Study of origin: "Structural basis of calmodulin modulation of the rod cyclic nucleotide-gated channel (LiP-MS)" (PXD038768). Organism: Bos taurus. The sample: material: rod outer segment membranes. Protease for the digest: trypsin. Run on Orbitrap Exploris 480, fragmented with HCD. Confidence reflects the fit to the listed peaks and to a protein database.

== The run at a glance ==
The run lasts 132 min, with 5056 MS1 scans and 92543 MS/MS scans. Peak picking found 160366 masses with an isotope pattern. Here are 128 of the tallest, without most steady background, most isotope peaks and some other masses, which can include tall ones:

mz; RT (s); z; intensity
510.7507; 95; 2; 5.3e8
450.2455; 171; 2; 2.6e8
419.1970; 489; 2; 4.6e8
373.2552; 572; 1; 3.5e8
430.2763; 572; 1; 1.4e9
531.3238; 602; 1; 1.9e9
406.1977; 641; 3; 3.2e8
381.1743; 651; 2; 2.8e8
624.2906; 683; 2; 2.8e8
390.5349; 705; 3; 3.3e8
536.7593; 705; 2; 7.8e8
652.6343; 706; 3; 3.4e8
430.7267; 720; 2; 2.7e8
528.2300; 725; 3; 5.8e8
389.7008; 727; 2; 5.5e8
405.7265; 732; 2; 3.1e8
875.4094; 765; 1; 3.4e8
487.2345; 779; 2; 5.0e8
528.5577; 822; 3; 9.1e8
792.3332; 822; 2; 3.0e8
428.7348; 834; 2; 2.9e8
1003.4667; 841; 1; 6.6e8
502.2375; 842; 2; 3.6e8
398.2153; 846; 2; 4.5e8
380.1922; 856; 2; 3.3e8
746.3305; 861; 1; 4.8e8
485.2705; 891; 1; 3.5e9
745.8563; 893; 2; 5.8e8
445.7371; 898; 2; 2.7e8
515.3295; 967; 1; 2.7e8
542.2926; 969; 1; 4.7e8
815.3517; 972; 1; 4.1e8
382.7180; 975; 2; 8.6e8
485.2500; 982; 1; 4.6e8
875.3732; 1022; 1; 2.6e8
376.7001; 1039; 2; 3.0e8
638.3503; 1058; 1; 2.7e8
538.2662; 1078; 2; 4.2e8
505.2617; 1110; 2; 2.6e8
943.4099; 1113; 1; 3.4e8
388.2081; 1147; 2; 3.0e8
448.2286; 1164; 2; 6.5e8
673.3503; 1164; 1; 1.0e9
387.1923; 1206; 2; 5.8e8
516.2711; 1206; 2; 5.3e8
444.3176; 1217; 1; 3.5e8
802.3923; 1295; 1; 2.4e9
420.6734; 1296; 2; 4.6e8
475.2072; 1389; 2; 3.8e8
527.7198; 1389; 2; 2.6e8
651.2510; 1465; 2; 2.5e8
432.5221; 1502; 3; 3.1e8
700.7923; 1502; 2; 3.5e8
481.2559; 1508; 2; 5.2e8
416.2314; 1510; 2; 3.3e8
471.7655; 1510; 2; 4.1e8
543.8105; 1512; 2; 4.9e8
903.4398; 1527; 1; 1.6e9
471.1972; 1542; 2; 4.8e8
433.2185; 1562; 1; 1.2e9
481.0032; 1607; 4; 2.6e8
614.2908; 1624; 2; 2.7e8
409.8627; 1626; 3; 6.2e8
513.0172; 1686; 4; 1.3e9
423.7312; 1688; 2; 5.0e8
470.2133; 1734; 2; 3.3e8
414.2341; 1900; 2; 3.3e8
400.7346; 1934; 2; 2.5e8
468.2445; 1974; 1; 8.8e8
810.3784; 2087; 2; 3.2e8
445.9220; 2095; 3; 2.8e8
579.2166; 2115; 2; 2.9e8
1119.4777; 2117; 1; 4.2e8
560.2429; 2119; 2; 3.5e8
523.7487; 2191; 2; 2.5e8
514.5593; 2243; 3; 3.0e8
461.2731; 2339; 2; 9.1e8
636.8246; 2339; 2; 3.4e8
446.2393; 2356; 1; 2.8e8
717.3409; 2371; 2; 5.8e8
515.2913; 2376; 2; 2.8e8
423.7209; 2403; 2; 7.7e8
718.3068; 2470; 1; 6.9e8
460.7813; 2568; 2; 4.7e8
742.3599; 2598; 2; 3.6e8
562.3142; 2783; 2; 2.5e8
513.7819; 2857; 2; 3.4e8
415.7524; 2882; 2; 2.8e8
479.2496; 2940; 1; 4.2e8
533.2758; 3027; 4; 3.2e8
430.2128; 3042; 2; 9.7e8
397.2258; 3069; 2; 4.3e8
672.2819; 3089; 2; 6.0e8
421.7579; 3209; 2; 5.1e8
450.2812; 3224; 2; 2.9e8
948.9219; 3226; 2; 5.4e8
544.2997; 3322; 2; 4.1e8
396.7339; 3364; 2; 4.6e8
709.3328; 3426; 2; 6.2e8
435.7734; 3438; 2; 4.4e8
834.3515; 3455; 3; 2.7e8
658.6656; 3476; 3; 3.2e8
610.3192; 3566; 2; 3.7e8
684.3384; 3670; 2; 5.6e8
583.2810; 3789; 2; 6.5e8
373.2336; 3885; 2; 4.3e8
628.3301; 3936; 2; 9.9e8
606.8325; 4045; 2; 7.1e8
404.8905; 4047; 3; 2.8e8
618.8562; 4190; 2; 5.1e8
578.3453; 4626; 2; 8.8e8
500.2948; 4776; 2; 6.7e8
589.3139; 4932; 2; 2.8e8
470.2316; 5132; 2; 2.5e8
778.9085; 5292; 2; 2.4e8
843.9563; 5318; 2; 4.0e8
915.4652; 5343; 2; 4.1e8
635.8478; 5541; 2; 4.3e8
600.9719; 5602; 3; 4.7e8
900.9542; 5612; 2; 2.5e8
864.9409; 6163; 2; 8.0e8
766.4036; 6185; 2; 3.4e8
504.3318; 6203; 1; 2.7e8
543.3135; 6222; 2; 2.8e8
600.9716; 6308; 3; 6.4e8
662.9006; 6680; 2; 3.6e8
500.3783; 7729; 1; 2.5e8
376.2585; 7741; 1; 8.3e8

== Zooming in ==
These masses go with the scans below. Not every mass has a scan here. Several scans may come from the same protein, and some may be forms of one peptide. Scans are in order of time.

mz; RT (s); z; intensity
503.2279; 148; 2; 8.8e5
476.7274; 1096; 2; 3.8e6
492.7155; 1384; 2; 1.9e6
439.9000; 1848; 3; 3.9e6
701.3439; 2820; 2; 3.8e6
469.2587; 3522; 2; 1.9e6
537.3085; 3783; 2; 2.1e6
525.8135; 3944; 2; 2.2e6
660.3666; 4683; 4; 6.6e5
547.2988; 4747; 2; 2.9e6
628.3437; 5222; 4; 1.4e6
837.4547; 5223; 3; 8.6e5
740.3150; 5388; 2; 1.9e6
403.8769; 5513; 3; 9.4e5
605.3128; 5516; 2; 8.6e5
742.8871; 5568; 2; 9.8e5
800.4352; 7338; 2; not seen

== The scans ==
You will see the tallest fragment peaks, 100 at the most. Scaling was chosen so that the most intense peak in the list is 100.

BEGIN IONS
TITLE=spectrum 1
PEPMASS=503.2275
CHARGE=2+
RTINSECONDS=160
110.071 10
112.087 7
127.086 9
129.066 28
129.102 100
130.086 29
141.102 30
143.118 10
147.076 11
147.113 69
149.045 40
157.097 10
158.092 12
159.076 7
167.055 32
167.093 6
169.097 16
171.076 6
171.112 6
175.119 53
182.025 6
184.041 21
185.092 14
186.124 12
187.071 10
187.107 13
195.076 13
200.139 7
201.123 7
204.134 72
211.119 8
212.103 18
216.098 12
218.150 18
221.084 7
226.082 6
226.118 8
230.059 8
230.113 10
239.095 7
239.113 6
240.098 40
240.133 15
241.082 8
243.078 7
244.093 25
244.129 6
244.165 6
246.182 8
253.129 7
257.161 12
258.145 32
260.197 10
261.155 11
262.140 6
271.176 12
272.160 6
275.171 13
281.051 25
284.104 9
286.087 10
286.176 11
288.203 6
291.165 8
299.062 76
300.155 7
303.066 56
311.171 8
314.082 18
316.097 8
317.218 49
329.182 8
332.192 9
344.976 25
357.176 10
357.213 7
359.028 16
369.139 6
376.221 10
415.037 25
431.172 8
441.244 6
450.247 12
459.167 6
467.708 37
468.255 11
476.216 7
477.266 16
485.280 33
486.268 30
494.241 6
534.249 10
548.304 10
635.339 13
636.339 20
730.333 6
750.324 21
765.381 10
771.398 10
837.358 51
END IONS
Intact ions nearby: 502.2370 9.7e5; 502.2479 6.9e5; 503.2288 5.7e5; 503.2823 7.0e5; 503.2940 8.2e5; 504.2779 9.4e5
Possible sequences:
#1 APSSESDANK	99%
Source protein: VPS10 domain-containing receptor SorCS2 (SORCS2, A0A3Q1MCZ0)
Interpreted peaks: 147.113 [y1 +K]; 261.155 [y2 +N]; 332.192 [y3 +A]; 534.249 [y5 +SD]; 750.324 [y7 +SE]; 837.358 [y8 +S]; 467.708 [y9++ +P]; 169.097 [b2 +AP]; 129.102 [y1-H2O]; 130.086 [y1-NH3]; 244.129 [y2-NH3]; 141.102 [a2]

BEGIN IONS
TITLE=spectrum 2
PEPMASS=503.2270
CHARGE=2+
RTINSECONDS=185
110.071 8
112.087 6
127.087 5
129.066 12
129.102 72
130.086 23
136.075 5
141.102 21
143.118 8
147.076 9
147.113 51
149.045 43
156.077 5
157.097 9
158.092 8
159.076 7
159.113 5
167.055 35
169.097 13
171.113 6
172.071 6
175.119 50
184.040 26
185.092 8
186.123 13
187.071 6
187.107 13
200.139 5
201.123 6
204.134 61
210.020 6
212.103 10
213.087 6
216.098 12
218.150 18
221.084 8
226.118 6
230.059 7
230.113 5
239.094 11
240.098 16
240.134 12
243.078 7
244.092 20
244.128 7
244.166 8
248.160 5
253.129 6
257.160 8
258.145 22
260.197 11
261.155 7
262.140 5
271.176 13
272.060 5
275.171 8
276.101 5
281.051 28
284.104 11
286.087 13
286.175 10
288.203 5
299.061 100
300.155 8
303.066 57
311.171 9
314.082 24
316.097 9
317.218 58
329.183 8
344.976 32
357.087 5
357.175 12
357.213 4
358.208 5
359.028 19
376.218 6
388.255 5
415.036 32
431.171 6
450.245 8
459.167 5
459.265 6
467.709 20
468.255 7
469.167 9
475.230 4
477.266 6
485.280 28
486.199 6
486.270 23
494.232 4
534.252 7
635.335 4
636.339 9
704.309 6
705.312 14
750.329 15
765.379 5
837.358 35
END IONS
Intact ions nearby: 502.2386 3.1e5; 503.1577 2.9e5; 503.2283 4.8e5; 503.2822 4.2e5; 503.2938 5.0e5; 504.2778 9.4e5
Same precursor as scan 1 and at about the same time. The peaks in common include that scan's b2, y1, y2, y5, y7, y8 and y9++.
Possible sequences:
#1 APSSESDANK	90%
Source protein: VPS10 domain-containing receptor SorCS2 (SORCS2, A0A3Q1MCZ0)
Interpreted peaks: 147.113 [y1 +K]; 261.155 [y2 +N]; 534.252 [y5 +SDA]; 750.329 [y7 +SE]; 837.358 [y8 +S]; 467.709 [y9++ +P]; 169.097 [b2 +AP]; 129.102 [y1-H2O]; 130.086 [y1-NH3]; 244.128 [y2-NH3]; 141.102 [a2]

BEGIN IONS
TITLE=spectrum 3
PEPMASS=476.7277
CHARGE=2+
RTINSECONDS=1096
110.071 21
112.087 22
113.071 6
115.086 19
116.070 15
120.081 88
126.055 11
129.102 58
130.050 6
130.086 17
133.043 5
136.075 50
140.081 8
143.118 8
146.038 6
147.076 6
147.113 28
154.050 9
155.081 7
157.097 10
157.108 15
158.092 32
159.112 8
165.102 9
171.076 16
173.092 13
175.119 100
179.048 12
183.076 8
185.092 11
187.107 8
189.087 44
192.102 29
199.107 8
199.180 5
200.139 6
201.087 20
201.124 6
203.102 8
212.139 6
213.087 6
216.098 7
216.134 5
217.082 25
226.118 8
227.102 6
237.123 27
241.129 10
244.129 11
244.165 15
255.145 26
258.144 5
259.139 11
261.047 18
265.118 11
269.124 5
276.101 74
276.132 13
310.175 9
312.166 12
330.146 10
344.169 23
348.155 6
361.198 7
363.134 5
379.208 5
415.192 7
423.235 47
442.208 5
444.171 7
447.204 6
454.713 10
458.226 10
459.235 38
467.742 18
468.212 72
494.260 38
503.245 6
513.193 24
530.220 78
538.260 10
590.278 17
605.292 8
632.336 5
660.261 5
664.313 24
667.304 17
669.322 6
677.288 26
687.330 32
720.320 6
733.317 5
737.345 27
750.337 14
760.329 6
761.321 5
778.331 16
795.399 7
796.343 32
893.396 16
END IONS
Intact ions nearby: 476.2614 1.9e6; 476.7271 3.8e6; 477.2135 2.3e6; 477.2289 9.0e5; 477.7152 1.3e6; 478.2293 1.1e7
Possible sequences:
#1 REEDFTR	99%
Source protein: T-complex protein 1 subunit gamma (CCT3, Q3T0K2)
Interpreted peaks: 175.119 [y1 +R]; 423.235 [y3 +FT]; 538.260 [y4 +D]; 667.304 [y5 +E]; 796.343 [y6 +E]; 415.192 [b3 +REE]; 530.220 [b4 +D]; 677.288 [b5 +F]; 778.331 [b6 +T]; 157.108 [y1-H2O]; 158.092 [y1-NH3]; 259.139 [y2-NH3]; 269.124 [b2-NH3]; 513.193 [b4-NH3]; 660.261 [b5-NH3]; 330.146 [b5-H2O++]; 760.329 [b6-H2O]; 750.337 [a6]; 468.212 [parent-NH3++]; 112.087 [imm(R-NH3)]; 120.081 [imm(F)]

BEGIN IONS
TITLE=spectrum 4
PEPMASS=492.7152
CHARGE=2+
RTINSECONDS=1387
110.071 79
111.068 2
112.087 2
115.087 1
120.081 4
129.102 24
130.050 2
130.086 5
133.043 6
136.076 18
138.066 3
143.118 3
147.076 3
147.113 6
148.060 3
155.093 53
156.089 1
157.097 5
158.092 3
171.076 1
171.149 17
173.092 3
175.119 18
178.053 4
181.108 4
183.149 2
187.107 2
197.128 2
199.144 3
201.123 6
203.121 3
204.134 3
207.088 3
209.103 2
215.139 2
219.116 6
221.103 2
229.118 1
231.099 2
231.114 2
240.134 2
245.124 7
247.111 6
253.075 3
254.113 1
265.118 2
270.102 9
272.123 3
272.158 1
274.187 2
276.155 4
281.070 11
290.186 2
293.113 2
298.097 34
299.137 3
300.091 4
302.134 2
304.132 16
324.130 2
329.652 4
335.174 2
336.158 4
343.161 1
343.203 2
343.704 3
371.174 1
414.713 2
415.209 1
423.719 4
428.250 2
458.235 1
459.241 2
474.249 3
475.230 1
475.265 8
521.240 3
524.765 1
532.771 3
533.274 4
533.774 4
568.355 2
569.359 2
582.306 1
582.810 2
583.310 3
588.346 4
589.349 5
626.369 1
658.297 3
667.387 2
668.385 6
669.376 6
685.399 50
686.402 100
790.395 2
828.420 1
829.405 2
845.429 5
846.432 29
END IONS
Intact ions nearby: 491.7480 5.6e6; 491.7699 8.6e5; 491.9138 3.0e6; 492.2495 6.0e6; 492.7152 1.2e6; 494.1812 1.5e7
Possible sequences:
#1 YYHADMGK	95%
Source protein: VPS10 domain-containing receptor SorCS2 (SORCS2, A0A3Q1MCZ0)
Interpreted peaks: 147.113 [y1 +K]; 204.134 [y2 +G]; 335.174 [y3 +M]; 521.240 [y5 +AD]; 658.297 [y6 +H]; 329.652 [y6++]; 129.102 [y1-H2O]; 130.086 [y1-NH3]; 187.107 [y2-NH3]; 299.137 [a2]; 110.071 [imm(H)]; 136.076 [imm(Y)]
Another precursor seems to contribute: HC[Carbamidomethyl]PLGGSVR [z=2] - 175.119 [y1]; 274.187 [y2]; 298.097 [b2]; 475.265 [y5]; 588.346 [y6]; 685.399 [y7]; 845.429 [y8]

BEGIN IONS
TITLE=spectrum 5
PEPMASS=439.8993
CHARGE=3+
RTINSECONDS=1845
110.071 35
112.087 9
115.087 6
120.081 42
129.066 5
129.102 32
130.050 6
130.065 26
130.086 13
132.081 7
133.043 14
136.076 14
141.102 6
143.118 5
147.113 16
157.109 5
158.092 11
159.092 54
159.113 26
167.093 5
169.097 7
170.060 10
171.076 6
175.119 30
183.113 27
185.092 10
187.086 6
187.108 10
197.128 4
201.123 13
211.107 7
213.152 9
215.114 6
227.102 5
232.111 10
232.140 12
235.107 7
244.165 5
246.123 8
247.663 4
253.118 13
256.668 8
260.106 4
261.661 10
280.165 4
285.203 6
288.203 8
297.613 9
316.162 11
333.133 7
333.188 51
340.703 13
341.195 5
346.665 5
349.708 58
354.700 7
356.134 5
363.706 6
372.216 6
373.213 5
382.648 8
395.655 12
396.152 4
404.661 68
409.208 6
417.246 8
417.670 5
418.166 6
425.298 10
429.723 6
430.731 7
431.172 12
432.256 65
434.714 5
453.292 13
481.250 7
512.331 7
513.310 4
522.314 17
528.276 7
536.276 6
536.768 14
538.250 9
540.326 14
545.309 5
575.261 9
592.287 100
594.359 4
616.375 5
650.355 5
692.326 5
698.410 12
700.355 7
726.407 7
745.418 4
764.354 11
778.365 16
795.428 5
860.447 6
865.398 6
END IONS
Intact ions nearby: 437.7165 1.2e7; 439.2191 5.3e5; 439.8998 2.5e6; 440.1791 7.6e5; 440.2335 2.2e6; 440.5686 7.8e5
Possible sequences:
#1 RKPASWC[Carbamidomethyl]VTGR	99%
Source protein: VPS10 domain-containing receptor SorCS2 (SORCS2, A0A3Q1MCZ0)
Interpreted peaks: 175.119 [y1 +R]; 232.140 [y2 +G]; 333.188 [y3 +T]; 432.256 [y4 +V]; 592.287 [y5 +C[Carbamidomethyl]]; 778.365 [y6 +W]; 865.398 [y7 +S]; 285.203 [b2 +RK]; 453.292 [b4 +PA]; 540.326 [b5 +S]; 726.407 [b6 +W]; 363.706 [b6++]; 157.109 [y1-H2O]; 158.092 [y1-NH3]; 215.114 [y2-NH3]; 316.162 [y3-NH3]; 575.261 [y5-NH3]; 522.314 [b5-H2O]; 261.661 [b5-H2O++]; 354.700 [b6-H2O++]; 434.714 [b7-H2O++]; 425.298 [a4]; 512.331 [a5]; 698.410 [a6]; 112.087 [imm(R-NH3)]; 133.043 [imm(C(cam))]; 159.092 [imm(W)]

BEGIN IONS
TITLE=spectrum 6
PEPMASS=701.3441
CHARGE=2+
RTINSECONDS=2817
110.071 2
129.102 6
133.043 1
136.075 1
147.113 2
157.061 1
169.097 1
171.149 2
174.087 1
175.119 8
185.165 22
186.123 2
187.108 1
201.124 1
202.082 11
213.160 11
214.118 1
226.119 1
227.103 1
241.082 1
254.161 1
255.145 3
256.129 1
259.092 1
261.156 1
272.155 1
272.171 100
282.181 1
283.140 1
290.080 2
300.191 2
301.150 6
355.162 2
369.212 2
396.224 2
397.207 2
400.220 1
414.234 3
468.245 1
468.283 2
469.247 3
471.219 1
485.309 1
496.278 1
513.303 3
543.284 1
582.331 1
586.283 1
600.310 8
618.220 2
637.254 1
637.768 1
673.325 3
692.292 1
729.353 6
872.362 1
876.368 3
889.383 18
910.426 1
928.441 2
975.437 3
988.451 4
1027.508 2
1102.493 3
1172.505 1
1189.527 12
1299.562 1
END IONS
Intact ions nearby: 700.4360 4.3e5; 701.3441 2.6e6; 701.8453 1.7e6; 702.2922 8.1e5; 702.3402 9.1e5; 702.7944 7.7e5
Possible sequences:
#1 LVSNVC[Carbamidomethyl]EGGVDPR	99%
Source protein: VPS10 domain-containing receptor SorCS2 (SORCS2, A0A3Q1MCZ0)
Interpreted peaks: 175.119 [y1 +R]; 272.171 [y2 +P]; 543.284 [y5 +GVD]; 600.310 [y6 +G]; 729.353 [y7 +E]; 889.383 [y8 +C[Carbamidomethyl]]; 988.451 [y9 +V]; 1102.493 [y10 +N]; 1189.527 [y11 +S]; 213.160 [b2 +LV]; 300.191 [b3 +S]; 414.234 [b4 +N]; 513.303 [b5 +V]; 254.161 [y2-H2O]; 255.145 [y2-NH3]; 872.362 [y8-NH3]; 1172.505 [y11-NH3]; 282.181 [b3-H2O]; 396.224 [b4-H2O]; 397.207 [b4-NH3]; 496.278 [b5-NH3]; 185.165 [a2]; 485.309 [a5]; 169.097 [int. VS-H2O]; 174.087 [int. SN-CO]; 186.123 [int. NV-CO]; 187.108 [int. VS]; 202.082 [int. SN]; 214.118 [int. NV]; 283.140 [int. VSN-H2O]; 290.080 [int. C[Carbamidomethyl]E]; 301.150 [int. VSN]; 400.220 [int. VSNV]; 133.043 [imm(C(cam))]

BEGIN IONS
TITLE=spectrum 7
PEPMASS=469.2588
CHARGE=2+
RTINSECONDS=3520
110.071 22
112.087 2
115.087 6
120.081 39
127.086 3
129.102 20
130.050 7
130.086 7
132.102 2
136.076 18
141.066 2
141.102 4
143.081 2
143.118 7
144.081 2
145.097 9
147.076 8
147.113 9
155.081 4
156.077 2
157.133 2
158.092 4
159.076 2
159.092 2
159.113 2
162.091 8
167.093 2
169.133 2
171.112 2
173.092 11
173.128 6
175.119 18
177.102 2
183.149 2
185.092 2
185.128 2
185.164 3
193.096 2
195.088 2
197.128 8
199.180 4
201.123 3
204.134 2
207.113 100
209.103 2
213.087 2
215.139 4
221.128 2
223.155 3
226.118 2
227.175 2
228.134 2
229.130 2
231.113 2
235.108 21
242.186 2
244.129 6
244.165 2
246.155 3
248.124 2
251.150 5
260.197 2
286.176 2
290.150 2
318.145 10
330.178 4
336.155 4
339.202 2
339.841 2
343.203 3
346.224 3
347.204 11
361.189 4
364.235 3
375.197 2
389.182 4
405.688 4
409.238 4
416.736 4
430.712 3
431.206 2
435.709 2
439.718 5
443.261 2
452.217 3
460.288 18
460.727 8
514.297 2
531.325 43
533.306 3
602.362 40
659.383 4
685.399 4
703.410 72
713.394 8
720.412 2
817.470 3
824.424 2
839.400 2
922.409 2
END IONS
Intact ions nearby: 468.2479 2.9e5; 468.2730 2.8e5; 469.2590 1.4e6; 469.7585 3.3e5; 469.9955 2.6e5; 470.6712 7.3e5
Possible sequences:
#1 SFTAALTAR	99%
Source protein: VPS10 domain-containing receptor SorCS2 (SORCS2, A0A3Q1MCZ0)
Interpreted peaks: 175.119 [y1 +R]; 246.155 [y2 +A]; 347.204 [y3 +T]; 460.288 [y4 +L]; 531.325 [y5 +A]; 602.362 [y6 +A]; 703.410 [y7 +T]; 235.108 [b2 +SF]; 336.155 [b3 +T]; 158.092 [y1-NH3]; 229.130 [y2-NH3]; 330.178 [y3-NH3]; 443.261 [y4-NH3]; 514.297 [y5-NH3]; 685.399 [y7-H2O]; 343.203 [y7-H2O++]; 416.736 [y8-H2O++]; 318.145 [b3-H2O]; 389.182 [b4-H2O]; 207.113 [a2]; 115.087 [int. AA-CO]; 143.081 [int. AA]; 145.097 [int. TA-CO]; 155.081 [int. TA-H2O]; 157.133 [int. AL-CO]; 173.092 [int. TA]; 185.128 [int. AL]; 197.128 [int. LT-H2O]; 215.139 [int. LT]; 226.118 [int. TAA-H2O]; 244.129 [int. TAA]; 286.176 [int. ALT]; 112.087 [imm(R-NH3)]; 120.081 [imm(F)]

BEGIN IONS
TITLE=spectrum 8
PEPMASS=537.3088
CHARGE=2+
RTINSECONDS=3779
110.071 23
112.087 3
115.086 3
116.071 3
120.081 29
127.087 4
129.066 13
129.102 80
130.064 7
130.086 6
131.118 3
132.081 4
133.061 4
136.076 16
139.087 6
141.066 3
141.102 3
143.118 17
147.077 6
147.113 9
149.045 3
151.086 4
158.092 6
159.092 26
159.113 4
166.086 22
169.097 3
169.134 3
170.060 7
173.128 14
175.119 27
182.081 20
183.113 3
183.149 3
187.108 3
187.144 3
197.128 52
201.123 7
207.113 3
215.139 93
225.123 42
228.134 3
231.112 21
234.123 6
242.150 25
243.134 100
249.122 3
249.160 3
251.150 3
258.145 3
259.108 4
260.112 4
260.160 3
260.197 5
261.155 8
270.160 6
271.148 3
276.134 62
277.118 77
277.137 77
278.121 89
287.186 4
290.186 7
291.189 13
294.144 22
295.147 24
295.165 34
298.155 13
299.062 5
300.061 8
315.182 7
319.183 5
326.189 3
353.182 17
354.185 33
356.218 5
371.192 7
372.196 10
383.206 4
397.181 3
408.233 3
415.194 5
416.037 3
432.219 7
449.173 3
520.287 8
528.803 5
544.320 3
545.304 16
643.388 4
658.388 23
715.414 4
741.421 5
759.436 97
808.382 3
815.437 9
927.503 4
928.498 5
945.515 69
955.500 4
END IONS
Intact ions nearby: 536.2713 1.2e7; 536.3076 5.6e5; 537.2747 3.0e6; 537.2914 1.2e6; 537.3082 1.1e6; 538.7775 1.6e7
Possible sequences:
#1 KWTLLQER	99%
Source protein: VPS10 domain-containing receptor SorCS2 (SORCS2, A0A3Q1MCZ0)
Interpreted peaks: 175.119 [y1 +R]; 432.219 [y3 +QE]; 545.304 [y4 +L]; 658.388 [y5 +L]; 759.436 [y6 +T]; 945.515 [y7 +W]; 315.182 [b2 +KW]; 158.092 [y1-NH3]; 415.194 [y3-NH3]; 741.421 [y6-H2O]; 927.503 [y7-H2O]; 298.155 [b2-NH3]; 287.186 [a2]; 112.087 [imm(R-NH3)]; 159.092 [imm(W)]; 928.498 [y7-H2O isotope]

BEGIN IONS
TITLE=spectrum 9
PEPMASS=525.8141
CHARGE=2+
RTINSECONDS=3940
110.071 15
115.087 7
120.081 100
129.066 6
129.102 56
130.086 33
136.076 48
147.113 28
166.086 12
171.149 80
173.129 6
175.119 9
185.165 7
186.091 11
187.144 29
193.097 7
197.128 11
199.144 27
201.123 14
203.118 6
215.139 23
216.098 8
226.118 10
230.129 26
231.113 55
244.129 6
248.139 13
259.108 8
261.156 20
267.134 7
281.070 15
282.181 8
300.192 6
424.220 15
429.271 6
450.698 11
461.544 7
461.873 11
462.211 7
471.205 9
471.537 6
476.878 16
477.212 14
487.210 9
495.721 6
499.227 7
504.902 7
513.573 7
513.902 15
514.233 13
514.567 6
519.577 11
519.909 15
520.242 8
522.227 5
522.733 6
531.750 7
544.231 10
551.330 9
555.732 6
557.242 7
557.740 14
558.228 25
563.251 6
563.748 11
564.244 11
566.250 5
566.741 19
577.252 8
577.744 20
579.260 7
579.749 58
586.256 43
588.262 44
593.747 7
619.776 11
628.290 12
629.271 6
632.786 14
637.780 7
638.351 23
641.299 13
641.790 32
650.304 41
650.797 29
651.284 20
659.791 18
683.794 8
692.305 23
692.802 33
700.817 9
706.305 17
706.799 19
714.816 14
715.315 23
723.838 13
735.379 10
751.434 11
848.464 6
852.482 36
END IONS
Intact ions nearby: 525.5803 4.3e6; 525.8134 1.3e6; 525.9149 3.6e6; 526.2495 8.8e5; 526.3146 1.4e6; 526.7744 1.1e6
Possible sequences:
#1 VVTLITYNK	99%
Source protein: VPS10 domain-containing receptor SorCS2 (SORCS2, A0A3Q1MCZ0)
Interpreted peaks: 147.113 [y1 +K]; 261.156 [y2 +N]; 424.220 [y3 +Y]; 638.351 [y5 +IT]; 751.434 [y6 +L]; 852.482 [y7 +T]; 199.144 [b2 +VV]; 300.192 [b3 +T]; 129.102 [y1-H2O]; 130.086 [y1-NH3]; 244.129 [y2-NH3]; 282.181 [b3-H2O]; 171.149 [a2]; 429.271 [int. TLIT]; 136.076 [imm(Y)]

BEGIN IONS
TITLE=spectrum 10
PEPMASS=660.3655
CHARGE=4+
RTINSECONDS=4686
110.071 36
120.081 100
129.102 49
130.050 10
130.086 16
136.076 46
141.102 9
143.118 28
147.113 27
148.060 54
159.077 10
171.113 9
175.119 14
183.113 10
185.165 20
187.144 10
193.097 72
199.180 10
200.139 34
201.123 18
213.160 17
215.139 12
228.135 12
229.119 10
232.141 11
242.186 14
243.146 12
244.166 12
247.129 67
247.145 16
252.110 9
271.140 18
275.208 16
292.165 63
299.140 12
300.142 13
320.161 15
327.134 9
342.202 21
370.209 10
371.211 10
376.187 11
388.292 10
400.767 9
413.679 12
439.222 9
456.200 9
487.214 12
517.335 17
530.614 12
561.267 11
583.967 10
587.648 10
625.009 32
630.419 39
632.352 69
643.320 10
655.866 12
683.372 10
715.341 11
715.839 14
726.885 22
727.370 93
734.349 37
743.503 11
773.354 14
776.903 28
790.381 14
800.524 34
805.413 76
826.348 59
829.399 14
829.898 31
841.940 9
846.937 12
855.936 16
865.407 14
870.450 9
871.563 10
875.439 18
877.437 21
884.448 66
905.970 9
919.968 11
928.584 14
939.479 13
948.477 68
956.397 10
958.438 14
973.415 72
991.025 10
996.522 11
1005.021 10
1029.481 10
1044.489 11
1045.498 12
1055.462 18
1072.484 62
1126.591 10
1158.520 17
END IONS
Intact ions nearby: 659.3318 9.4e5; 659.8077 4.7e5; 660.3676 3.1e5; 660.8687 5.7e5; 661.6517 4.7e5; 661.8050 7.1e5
Possible sequences:
#1 IVSRPEELREEDVGTGAGLLEIKK	99%
Source protein: T-complex protein 1 subunit gamma (CCT3, Q3T0K2)
Interpreted peaks: 147.113 [y1 +K]; 275.208 [y2 +K]; 388.292 [y3 +I]; 517.335 [y4 +E]; 630.419 [y5 +L]; 743.503 [y6 +L]; 800.524 [y7 +G]; 400.767 [y7++]; 871.563 [y8 +A]; 928.584 [y9 +G]; 213.160 [b2 +IV]; 727.370 [b12++]; 776.903 [b13++ +V]; 805.413 [b14++ +G]; 855.936 [b15++ +T]; 884.448 [b16++ +G]; 919.968 [b17++ +A]; 948.477 [b18++ +G]; 1005.021 [b19++ +L]; 129.102 [y1-H2O]; 130.086 [y1-NH3]; 846.937 [b15-H2O++]; 875.439 [b16-H2O++]; 939.479 [b18-H2O++]; 185.165 [a2]; 655.866 [parent-H2O++++]

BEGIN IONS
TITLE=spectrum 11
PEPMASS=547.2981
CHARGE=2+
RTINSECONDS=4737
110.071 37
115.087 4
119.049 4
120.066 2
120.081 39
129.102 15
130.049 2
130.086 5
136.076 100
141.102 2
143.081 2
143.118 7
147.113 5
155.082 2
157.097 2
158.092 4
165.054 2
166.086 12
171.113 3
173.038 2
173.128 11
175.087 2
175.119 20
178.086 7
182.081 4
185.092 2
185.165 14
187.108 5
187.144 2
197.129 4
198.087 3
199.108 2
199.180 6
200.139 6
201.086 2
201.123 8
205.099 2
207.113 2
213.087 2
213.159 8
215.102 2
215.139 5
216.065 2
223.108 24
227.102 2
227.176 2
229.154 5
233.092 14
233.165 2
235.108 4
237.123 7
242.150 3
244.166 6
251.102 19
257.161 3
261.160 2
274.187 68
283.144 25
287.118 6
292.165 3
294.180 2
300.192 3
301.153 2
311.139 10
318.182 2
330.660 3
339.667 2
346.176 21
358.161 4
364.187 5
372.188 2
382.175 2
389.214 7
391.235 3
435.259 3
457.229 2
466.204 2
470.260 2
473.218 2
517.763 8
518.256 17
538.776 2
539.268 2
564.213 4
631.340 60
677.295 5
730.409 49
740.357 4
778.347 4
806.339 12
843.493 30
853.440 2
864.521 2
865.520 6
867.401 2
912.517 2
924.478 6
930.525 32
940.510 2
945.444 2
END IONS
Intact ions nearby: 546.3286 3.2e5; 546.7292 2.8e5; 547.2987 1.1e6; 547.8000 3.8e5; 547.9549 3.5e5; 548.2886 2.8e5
Possible sequences:
#1 YSLVLEDVR	99%
Source protein: VPS10 domain-containing receptor SorCS2 (SORCS2, A0A3Q1MCZ0)
Interpreted peaks: 175.119 [y1 +R]; 274.187 [y2 +V]; 389.214 [y3 +D]; 518.256 [y4 +E]; 631.340 [y5 +L]; 730.409 [y6 +V]; 843.493 [y7 +L]; 930.525 [y8 +S]; 251.102 [b2 +YS]; 364.187 [b3 +L]; 158.092 [y1-NH3]; 257.161 [y2-NH3]; 372.188 [y3-NH3]; 912.517 [y8-H2O]; 233.092 [b2-H2O]; 346.176 [b3-H2O]; 223.108 [a2]; 173.128 [int. SL-CO]; 185.165 [int. LV-CO]; 187.108 [int. DV-CO]; 201.123 [int. SL]; 213.159 [int. LV]; 215.102 [int. DV]; 300.192 [int. SLV]; 358.161 [int. LED]; 457.229 [int. VLED]; 136.076 [imm(Y)]

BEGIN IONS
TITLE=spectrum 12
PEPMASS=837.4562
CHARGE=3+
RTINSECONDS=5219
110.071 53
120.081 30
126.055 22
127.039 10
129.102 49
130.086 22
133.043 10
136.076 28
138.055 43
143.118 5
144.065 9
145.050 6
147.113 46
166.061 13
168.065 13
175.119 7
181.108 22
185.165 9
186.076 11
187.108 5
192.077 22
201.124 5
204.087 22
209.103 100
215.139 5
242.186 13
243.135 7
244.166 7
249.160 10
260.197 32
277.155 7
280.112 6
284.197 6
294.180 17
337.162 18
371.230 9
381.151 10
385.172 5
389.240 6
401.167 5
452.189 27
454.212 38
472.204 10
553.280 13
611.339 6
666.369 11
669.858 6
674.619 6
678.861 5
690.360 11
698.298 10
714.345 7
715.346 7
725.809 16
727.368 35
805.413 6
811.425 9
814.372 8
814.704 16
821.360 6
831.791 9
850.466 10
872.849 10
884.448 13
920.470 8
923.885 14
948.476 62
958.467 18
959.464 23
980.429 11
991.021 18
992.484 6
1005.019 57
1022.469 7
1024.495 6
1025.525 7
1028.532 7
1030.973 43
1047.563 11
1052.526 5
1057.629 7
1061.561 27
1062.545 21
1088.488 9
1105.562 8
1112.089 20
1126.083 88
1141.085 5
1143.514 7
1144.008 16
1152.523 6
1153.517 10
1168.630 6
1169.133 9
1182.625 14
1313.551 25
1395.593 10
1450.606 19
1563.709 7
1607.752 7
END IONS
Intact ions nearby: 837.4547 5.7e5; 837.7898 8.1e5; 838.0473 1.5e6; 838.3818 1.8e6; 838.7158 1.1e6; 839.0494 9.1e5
Relative to scan 10, the neutral mass is about 128.09 Da lighter. Shared peaks include that scan's b12++, b14++, b16++, b18++, b19++ and y1. Moved by the same mass: scan 10's y4 to 389.240 (y3 here).
Possible sequences:
#1 IVSRPEELREEDVGTGAGLLEIK	90%
Source protein: T-complex protein 1 subunit gamma (CCT3, Q3T0K2)
Interpreted peaks: 147.113 [y1 +K]; 260.197 [y2 +I]; 389.240 [y3 +E]; 1057.629 [y11]; 850.466 [y16++]; 811.425 [b7]; 669.858 [b11++]; 727.368 [b12++ +D]; 805.413 [b14++ +VG]; 884.448 [b16++ +TG]; 948.476 [b18++ +AG]; 1005.019 [b19++ +L]; 1061.561 [b20++ +L]; 1126.083 [b21++ +E]; 1182.625 [b22++ +I]; 129.102 [y1-H2O]; 130.086 [y1-NH3]; 242.186 [y2-H2O]; 371.230 [y3-H2O]; 1141.085 [y21-NH3++]; 185.165 [a2]; 284.197 [int. GLL]; 401.167 [int. EDVG]

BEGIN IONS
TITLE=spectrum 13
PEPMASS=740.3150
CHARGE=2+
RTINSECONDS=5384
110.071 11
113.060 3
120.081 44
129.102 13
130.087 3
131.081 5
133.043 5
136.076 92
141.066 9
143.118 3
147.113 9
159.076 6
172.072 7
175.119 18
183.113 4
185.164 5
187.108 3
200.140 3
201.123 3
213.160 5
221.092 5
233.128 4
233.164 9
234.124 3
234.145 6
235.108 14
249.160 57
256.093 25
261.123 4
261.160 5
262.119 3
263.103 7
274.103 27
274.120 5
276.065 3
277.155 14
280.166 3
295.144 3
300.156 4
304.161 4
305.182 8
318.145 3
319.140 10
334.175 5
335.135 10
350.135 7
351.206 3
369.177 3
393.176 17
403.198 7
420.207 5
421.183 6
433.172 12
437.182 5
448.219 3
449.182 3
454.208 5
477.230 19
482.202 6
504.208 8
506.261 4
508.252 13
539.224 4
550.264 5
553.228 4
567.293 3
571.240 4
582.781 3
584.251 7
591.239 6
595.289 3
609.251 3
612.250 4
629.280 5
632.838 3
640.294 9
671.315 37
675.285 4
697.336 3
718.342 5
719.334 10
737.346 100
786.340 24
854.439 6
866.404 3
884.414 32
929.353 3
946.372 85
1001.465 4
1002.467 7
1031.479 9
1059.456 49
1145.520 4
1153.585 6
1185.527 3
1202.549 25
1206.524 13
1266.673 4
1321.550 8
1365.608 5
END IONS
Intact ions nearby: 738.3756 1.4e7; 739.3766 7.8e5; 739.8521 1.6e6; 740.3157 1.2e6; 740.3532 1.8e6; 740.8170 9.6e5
Possible sequences:
#1 ASDFLC[Carbamidomethyl]DYGFER	99%
Source protein: VPS10 domain-containing receptor SorCS2 (SORCS2, A0A3Q1MCZ0)
Interpreted peaks: 175.119 [y1 +R]; 304.161 [y2 +E]; 508.252 [y4 +GF]; 671.315 [y5 +Y]; 786.340 [y6 +D]; 946.372 [y7 +C[Carbamidomethyl]]; 1059.456 [y8 +L]; 1206.524 [y9 +F]; 1321.550 [y10 +D]; 159.076 [b2 +AS]; 274.103 [b3 +D]; 929.353 [y7-NH3]; 141.066 [b2-H2O]; 256.093 [b3-H2O]; 131.081 [a2]; 221.092 [int. YG]; 233.164 [int. FL-CO]; 235.108 [int. DF-CO]; 261.160 [int. FL]; 263.103 [int. DF]; 274.120 [int. LC[Carbamidomethyl]]; 276.065 [int. C[Carbamidomethyl]D]; 350.135 [int. SDF]; 120.081 [imm(F)]; 133.043 [imm(C(cam))]; 136.076 [imm(Y)]

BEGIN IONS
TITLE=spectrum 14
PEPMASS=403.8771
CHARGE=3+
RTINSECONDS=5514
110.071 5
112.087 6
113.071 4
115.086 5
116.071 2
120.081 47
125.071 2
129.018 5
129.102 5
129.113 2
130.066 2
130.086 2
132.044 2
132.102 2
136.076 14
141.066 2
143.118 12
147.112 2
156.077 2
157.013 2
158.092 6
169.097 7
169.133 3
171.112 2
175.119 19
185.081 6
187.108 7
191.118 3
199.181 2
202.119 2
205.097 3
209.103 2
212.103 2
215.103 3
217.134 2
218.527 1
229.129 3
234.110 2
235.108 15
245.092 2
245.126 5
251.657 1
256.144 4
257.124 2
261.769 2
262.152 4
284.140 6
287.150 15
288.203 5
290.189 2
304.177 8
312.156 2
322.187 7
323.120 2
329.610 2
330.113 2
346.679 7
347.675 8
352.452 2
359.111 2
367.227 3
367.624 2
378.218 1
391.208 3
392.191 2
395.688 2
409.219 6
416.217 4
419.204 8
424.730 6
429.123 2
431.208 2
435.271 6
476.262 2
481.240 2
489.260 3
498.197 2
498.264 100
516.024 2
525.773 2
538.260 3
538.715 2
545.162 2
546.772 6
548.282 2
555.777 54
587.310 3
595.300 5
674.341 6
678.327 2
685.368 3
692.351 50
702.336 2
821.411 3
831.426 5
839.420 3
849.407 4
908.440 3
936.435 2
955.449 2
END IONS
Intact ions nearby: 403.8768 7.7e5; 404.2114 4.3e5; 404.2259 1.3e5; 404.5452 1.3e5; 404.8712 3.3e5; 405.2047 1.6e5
Possible sequences:
#1 VDFRPWFSR	99%
Source protein: VPS10 domain-containing receptor SorCS2 (SORCS2, A0A3Q1MCZ0)
Interpreted peaks: 175.119 [y1 +R]; 262.152 [y2 +S]; 409.219 [y3 +F]; 595.300 [y4 +W]; 692.351 [y5 +P]; 346.679 [y5++]; 424.730 [y6++ +R]; 498.264 [y7++ +F]; 555.777 [y8++ +D]; 215.103 [b2 +VD]; 158.092 [y1-NH3]; 245.126 [y2-NH3]; 391.208 [y3-H2O]; 392.191 [y3-NH3]; 674.341 [y5-H2O]; 831.426 [y6-NH3]; 416.217 [y6-NH3++]; 489.260 [y7-H2O++]; 546.772 [y8-H2O++]; 187.108 [a2]; 235.108 [int. FS]; 256.144 [int. PW-CO]; 284.140 [int. PW]; 304.177 [int. FR]; 419.204 [int. DFR]; 431.208 [int. PWF]; 587.310 [int. FRPW]; 112.087 [imm(R-NH3)]; 120.081 [imm(F)]; 129.113 [imm(R)]

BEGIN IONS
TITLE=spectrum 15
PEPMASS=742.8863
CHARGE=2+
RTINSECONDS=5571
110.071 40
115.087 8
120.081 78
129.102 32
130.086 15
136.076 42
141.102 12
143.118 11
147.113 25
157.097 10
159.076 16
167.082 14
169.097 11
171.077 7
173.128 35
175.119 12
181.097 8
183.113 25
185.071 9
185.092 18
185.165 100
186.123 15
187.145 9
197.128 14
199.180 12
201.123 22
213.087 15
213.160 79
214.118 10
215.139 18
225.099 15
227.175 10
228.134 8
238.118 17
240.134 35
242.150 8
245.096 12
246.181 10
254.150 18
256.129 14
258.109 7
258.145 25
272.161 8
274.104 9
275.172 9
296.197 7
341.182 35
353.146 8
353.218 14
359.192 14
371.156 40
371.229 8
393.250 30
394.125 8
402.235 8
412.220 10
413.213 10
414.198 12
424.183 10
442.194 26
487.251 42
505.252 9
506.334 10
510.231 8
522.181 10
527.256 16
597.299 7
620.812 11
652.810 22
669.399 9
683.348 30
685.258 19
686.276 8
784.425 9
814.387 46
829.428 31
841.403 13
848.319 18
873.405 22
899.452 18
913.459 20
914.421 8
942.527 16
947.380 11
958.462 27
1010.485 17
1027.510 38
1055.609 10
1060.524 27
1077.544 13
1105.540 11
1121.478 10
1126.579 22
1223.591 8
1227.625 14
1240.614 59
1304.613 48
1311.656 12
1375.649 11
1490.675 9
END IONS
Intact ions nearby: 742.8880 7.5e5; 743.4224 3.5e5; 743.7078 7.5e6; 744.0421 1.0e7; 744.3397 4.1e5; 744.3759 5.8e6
Possible sequences:
#1 GSLTVQDDYIFVK	99%
Source protein: VPS10 domain-containing receptor SorCS2 (SORCS2, A0A3Q1MCZ0)
Interpreted peaks: 147.113 [y1 +K]; 246.181 [y2 +V]; 393.250 [y3 +F]; 506.334 [y4 +I]; 669.399 [y5 +Y]; 784.425 [y6 +D]; 899.452 [y7 +D]; 1027.510 [y8 +Q]; 1126.579 [y9 +V]; 1227.625 [y10 +T]; 258.145 [b3 +GSL]; 359.192 [b4 +T]; 129.102 [y1-H2O]; 130.086 [y1-NH3]; 1010.485 [y8-NH3]; 505.252 [y8-H2O++]; 240.134 [b3-H2O]; 341.182 [b4-H2O]; 394.125 [int. DDY]; 522.181 [int. QDDY]; 120.081 [imm(F)]; 136.076 [imm(Y)]

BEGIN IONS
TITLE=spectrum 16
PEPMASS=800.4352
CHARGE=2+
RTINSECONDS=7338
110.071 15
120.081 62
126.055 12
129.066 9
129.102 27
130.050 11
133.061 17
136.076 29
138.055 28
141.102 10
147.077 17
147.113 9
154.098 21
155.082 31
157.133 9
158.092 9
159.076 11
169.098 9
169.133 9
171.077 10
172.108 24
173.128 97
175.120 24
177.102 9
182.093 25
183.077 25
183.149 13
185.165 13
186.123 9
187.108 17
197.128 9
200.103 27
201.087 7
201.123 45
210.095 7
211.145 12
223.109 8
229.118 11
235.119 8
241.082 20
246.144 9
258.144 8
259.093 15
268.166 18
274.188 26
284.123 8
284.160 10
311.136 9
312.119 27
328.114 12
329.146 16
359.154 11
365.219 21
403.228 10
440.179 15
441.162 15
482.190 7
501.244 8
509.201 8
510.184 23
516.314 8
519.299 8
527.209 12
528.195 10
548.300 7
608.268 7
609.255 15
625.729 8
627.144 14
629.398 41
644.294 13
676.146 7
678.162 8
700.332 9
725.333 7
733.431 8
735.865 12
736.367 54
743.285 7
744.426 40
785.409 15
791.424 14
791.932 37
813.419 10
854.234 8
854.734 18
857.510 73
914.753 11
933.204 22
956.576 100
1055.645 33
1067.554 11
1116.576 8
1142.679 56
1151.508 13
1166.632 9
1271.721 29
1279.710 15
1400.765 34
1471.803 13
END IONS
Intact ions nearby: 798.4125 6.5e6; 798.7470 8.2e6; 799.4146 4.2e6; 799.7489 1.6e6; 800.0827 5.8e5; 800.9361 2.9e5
Possible sequences:
#1 QAEESVVIDILEVR	99%
Source protein: VPS10 domain-containing receptor SorCS2 (SORCS2, A0A3Q1MCZ0)
Interpreted peaks: 175.120 [y1 +R]; 274.188 [y2 +V]; 403.228 [y3 +E]; 516.314 [y4 +L]; 629.398 [y5 +I]; 744.426 [y6 +D]; 857.510 [y7 +I]; 956.576 [y8 +V]; 1055.645 [y9 +V]; 1142.679 [y10 +S]; 1271.721 [y11 +E]; 1400.765 [y12 +E]; 1471.803 [y13 +A]; 200.103 [b2 +QA]; 329.146 [b3 +E]; 644.294 [b6 +ESV]; 158.092 [y1-NH3]; 182.093 [b2-H2O]; 183.077 [b2-NH3]; 311.136 [b3-H2O]; 312.119 [b3-NH3]; 440.179 [b4-H2O]; 441.162 [b4-NH3]; 527.209 [b5-H2O]; 528.195 [b5-NH3]; 172.108 [a2]; 791.424 [parent-H2O++]; 169.098 [int. SV-H2O]; 187.108 [int. SV]; 201.087 [int. AE]; 201.123 [int. ID-CO]; 229.118 [int. ID]; 241.082 [int. EE-H2O]; 259.093 [int. EE]

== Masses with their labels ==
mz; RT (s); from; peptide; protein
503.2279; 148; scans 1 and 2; APSSESDANK; SORCS2
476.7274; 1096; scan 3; REEDFTR; CCT3
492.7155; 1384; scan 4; YYHADMGK; SORCS2
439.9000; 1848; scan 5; RKPASWC[Carbamidomethyl]VTGR; SORCS2
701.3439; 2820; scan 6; LVSNVC[Carbamidomethyl]EGGVDPR; SORCS2
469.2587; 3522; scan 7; SFTAALTAR; SORCS2
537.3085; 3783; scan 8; KWTLLQER; SORCS2
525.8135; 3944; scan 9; VVTLITYNK; SORCS2
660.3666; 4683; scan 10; IVSRPEELREEDVGTGAGLLEIKK; CCT3
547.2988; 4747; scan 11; YSLVLEDVR; SORCS2
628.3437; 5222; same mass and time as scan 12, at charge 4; IVSRPEELREEDVGTGAGLLEIK; CCT3
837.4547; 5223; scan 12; IVSRPEELREEDVGTGAGLLEIK; CCT3
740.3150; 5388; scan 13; ASDFLC[Carbamidomethyl]DYGFER; SORCS2
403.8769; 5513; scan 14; VDFRPWFSR; SORCS2
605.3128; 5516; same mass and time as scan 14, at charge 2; VDFRPWFSR; SORCS2
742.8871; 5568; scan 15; GSLTVQDDYIFVK; SORCS2
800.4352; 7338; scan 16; QAEESVVIDILEVR; SORCS2

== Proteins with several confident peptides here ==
- Scans 1, 2, 4, 5, 6, 7, 8, 9, 11, 13, 14, 15 and 16: 12 peptides of VPS10 domain-containing receptor SorCS2 (SORCS2, A0A3Q1MCZ0). These scans cover residues 166-173, 279-286, 343-355, 422-430, 434-447, 463-471, 637-645, 676-695, 701-722 and 753-765 of its 1157 residues.
- Scans 3, 10 and 12: 3 peptides of T-complex protein 1 subunit gamma (CCT3, Q3T0K2). These scans cover residues 260-266 and 331-354 of its 545 residues.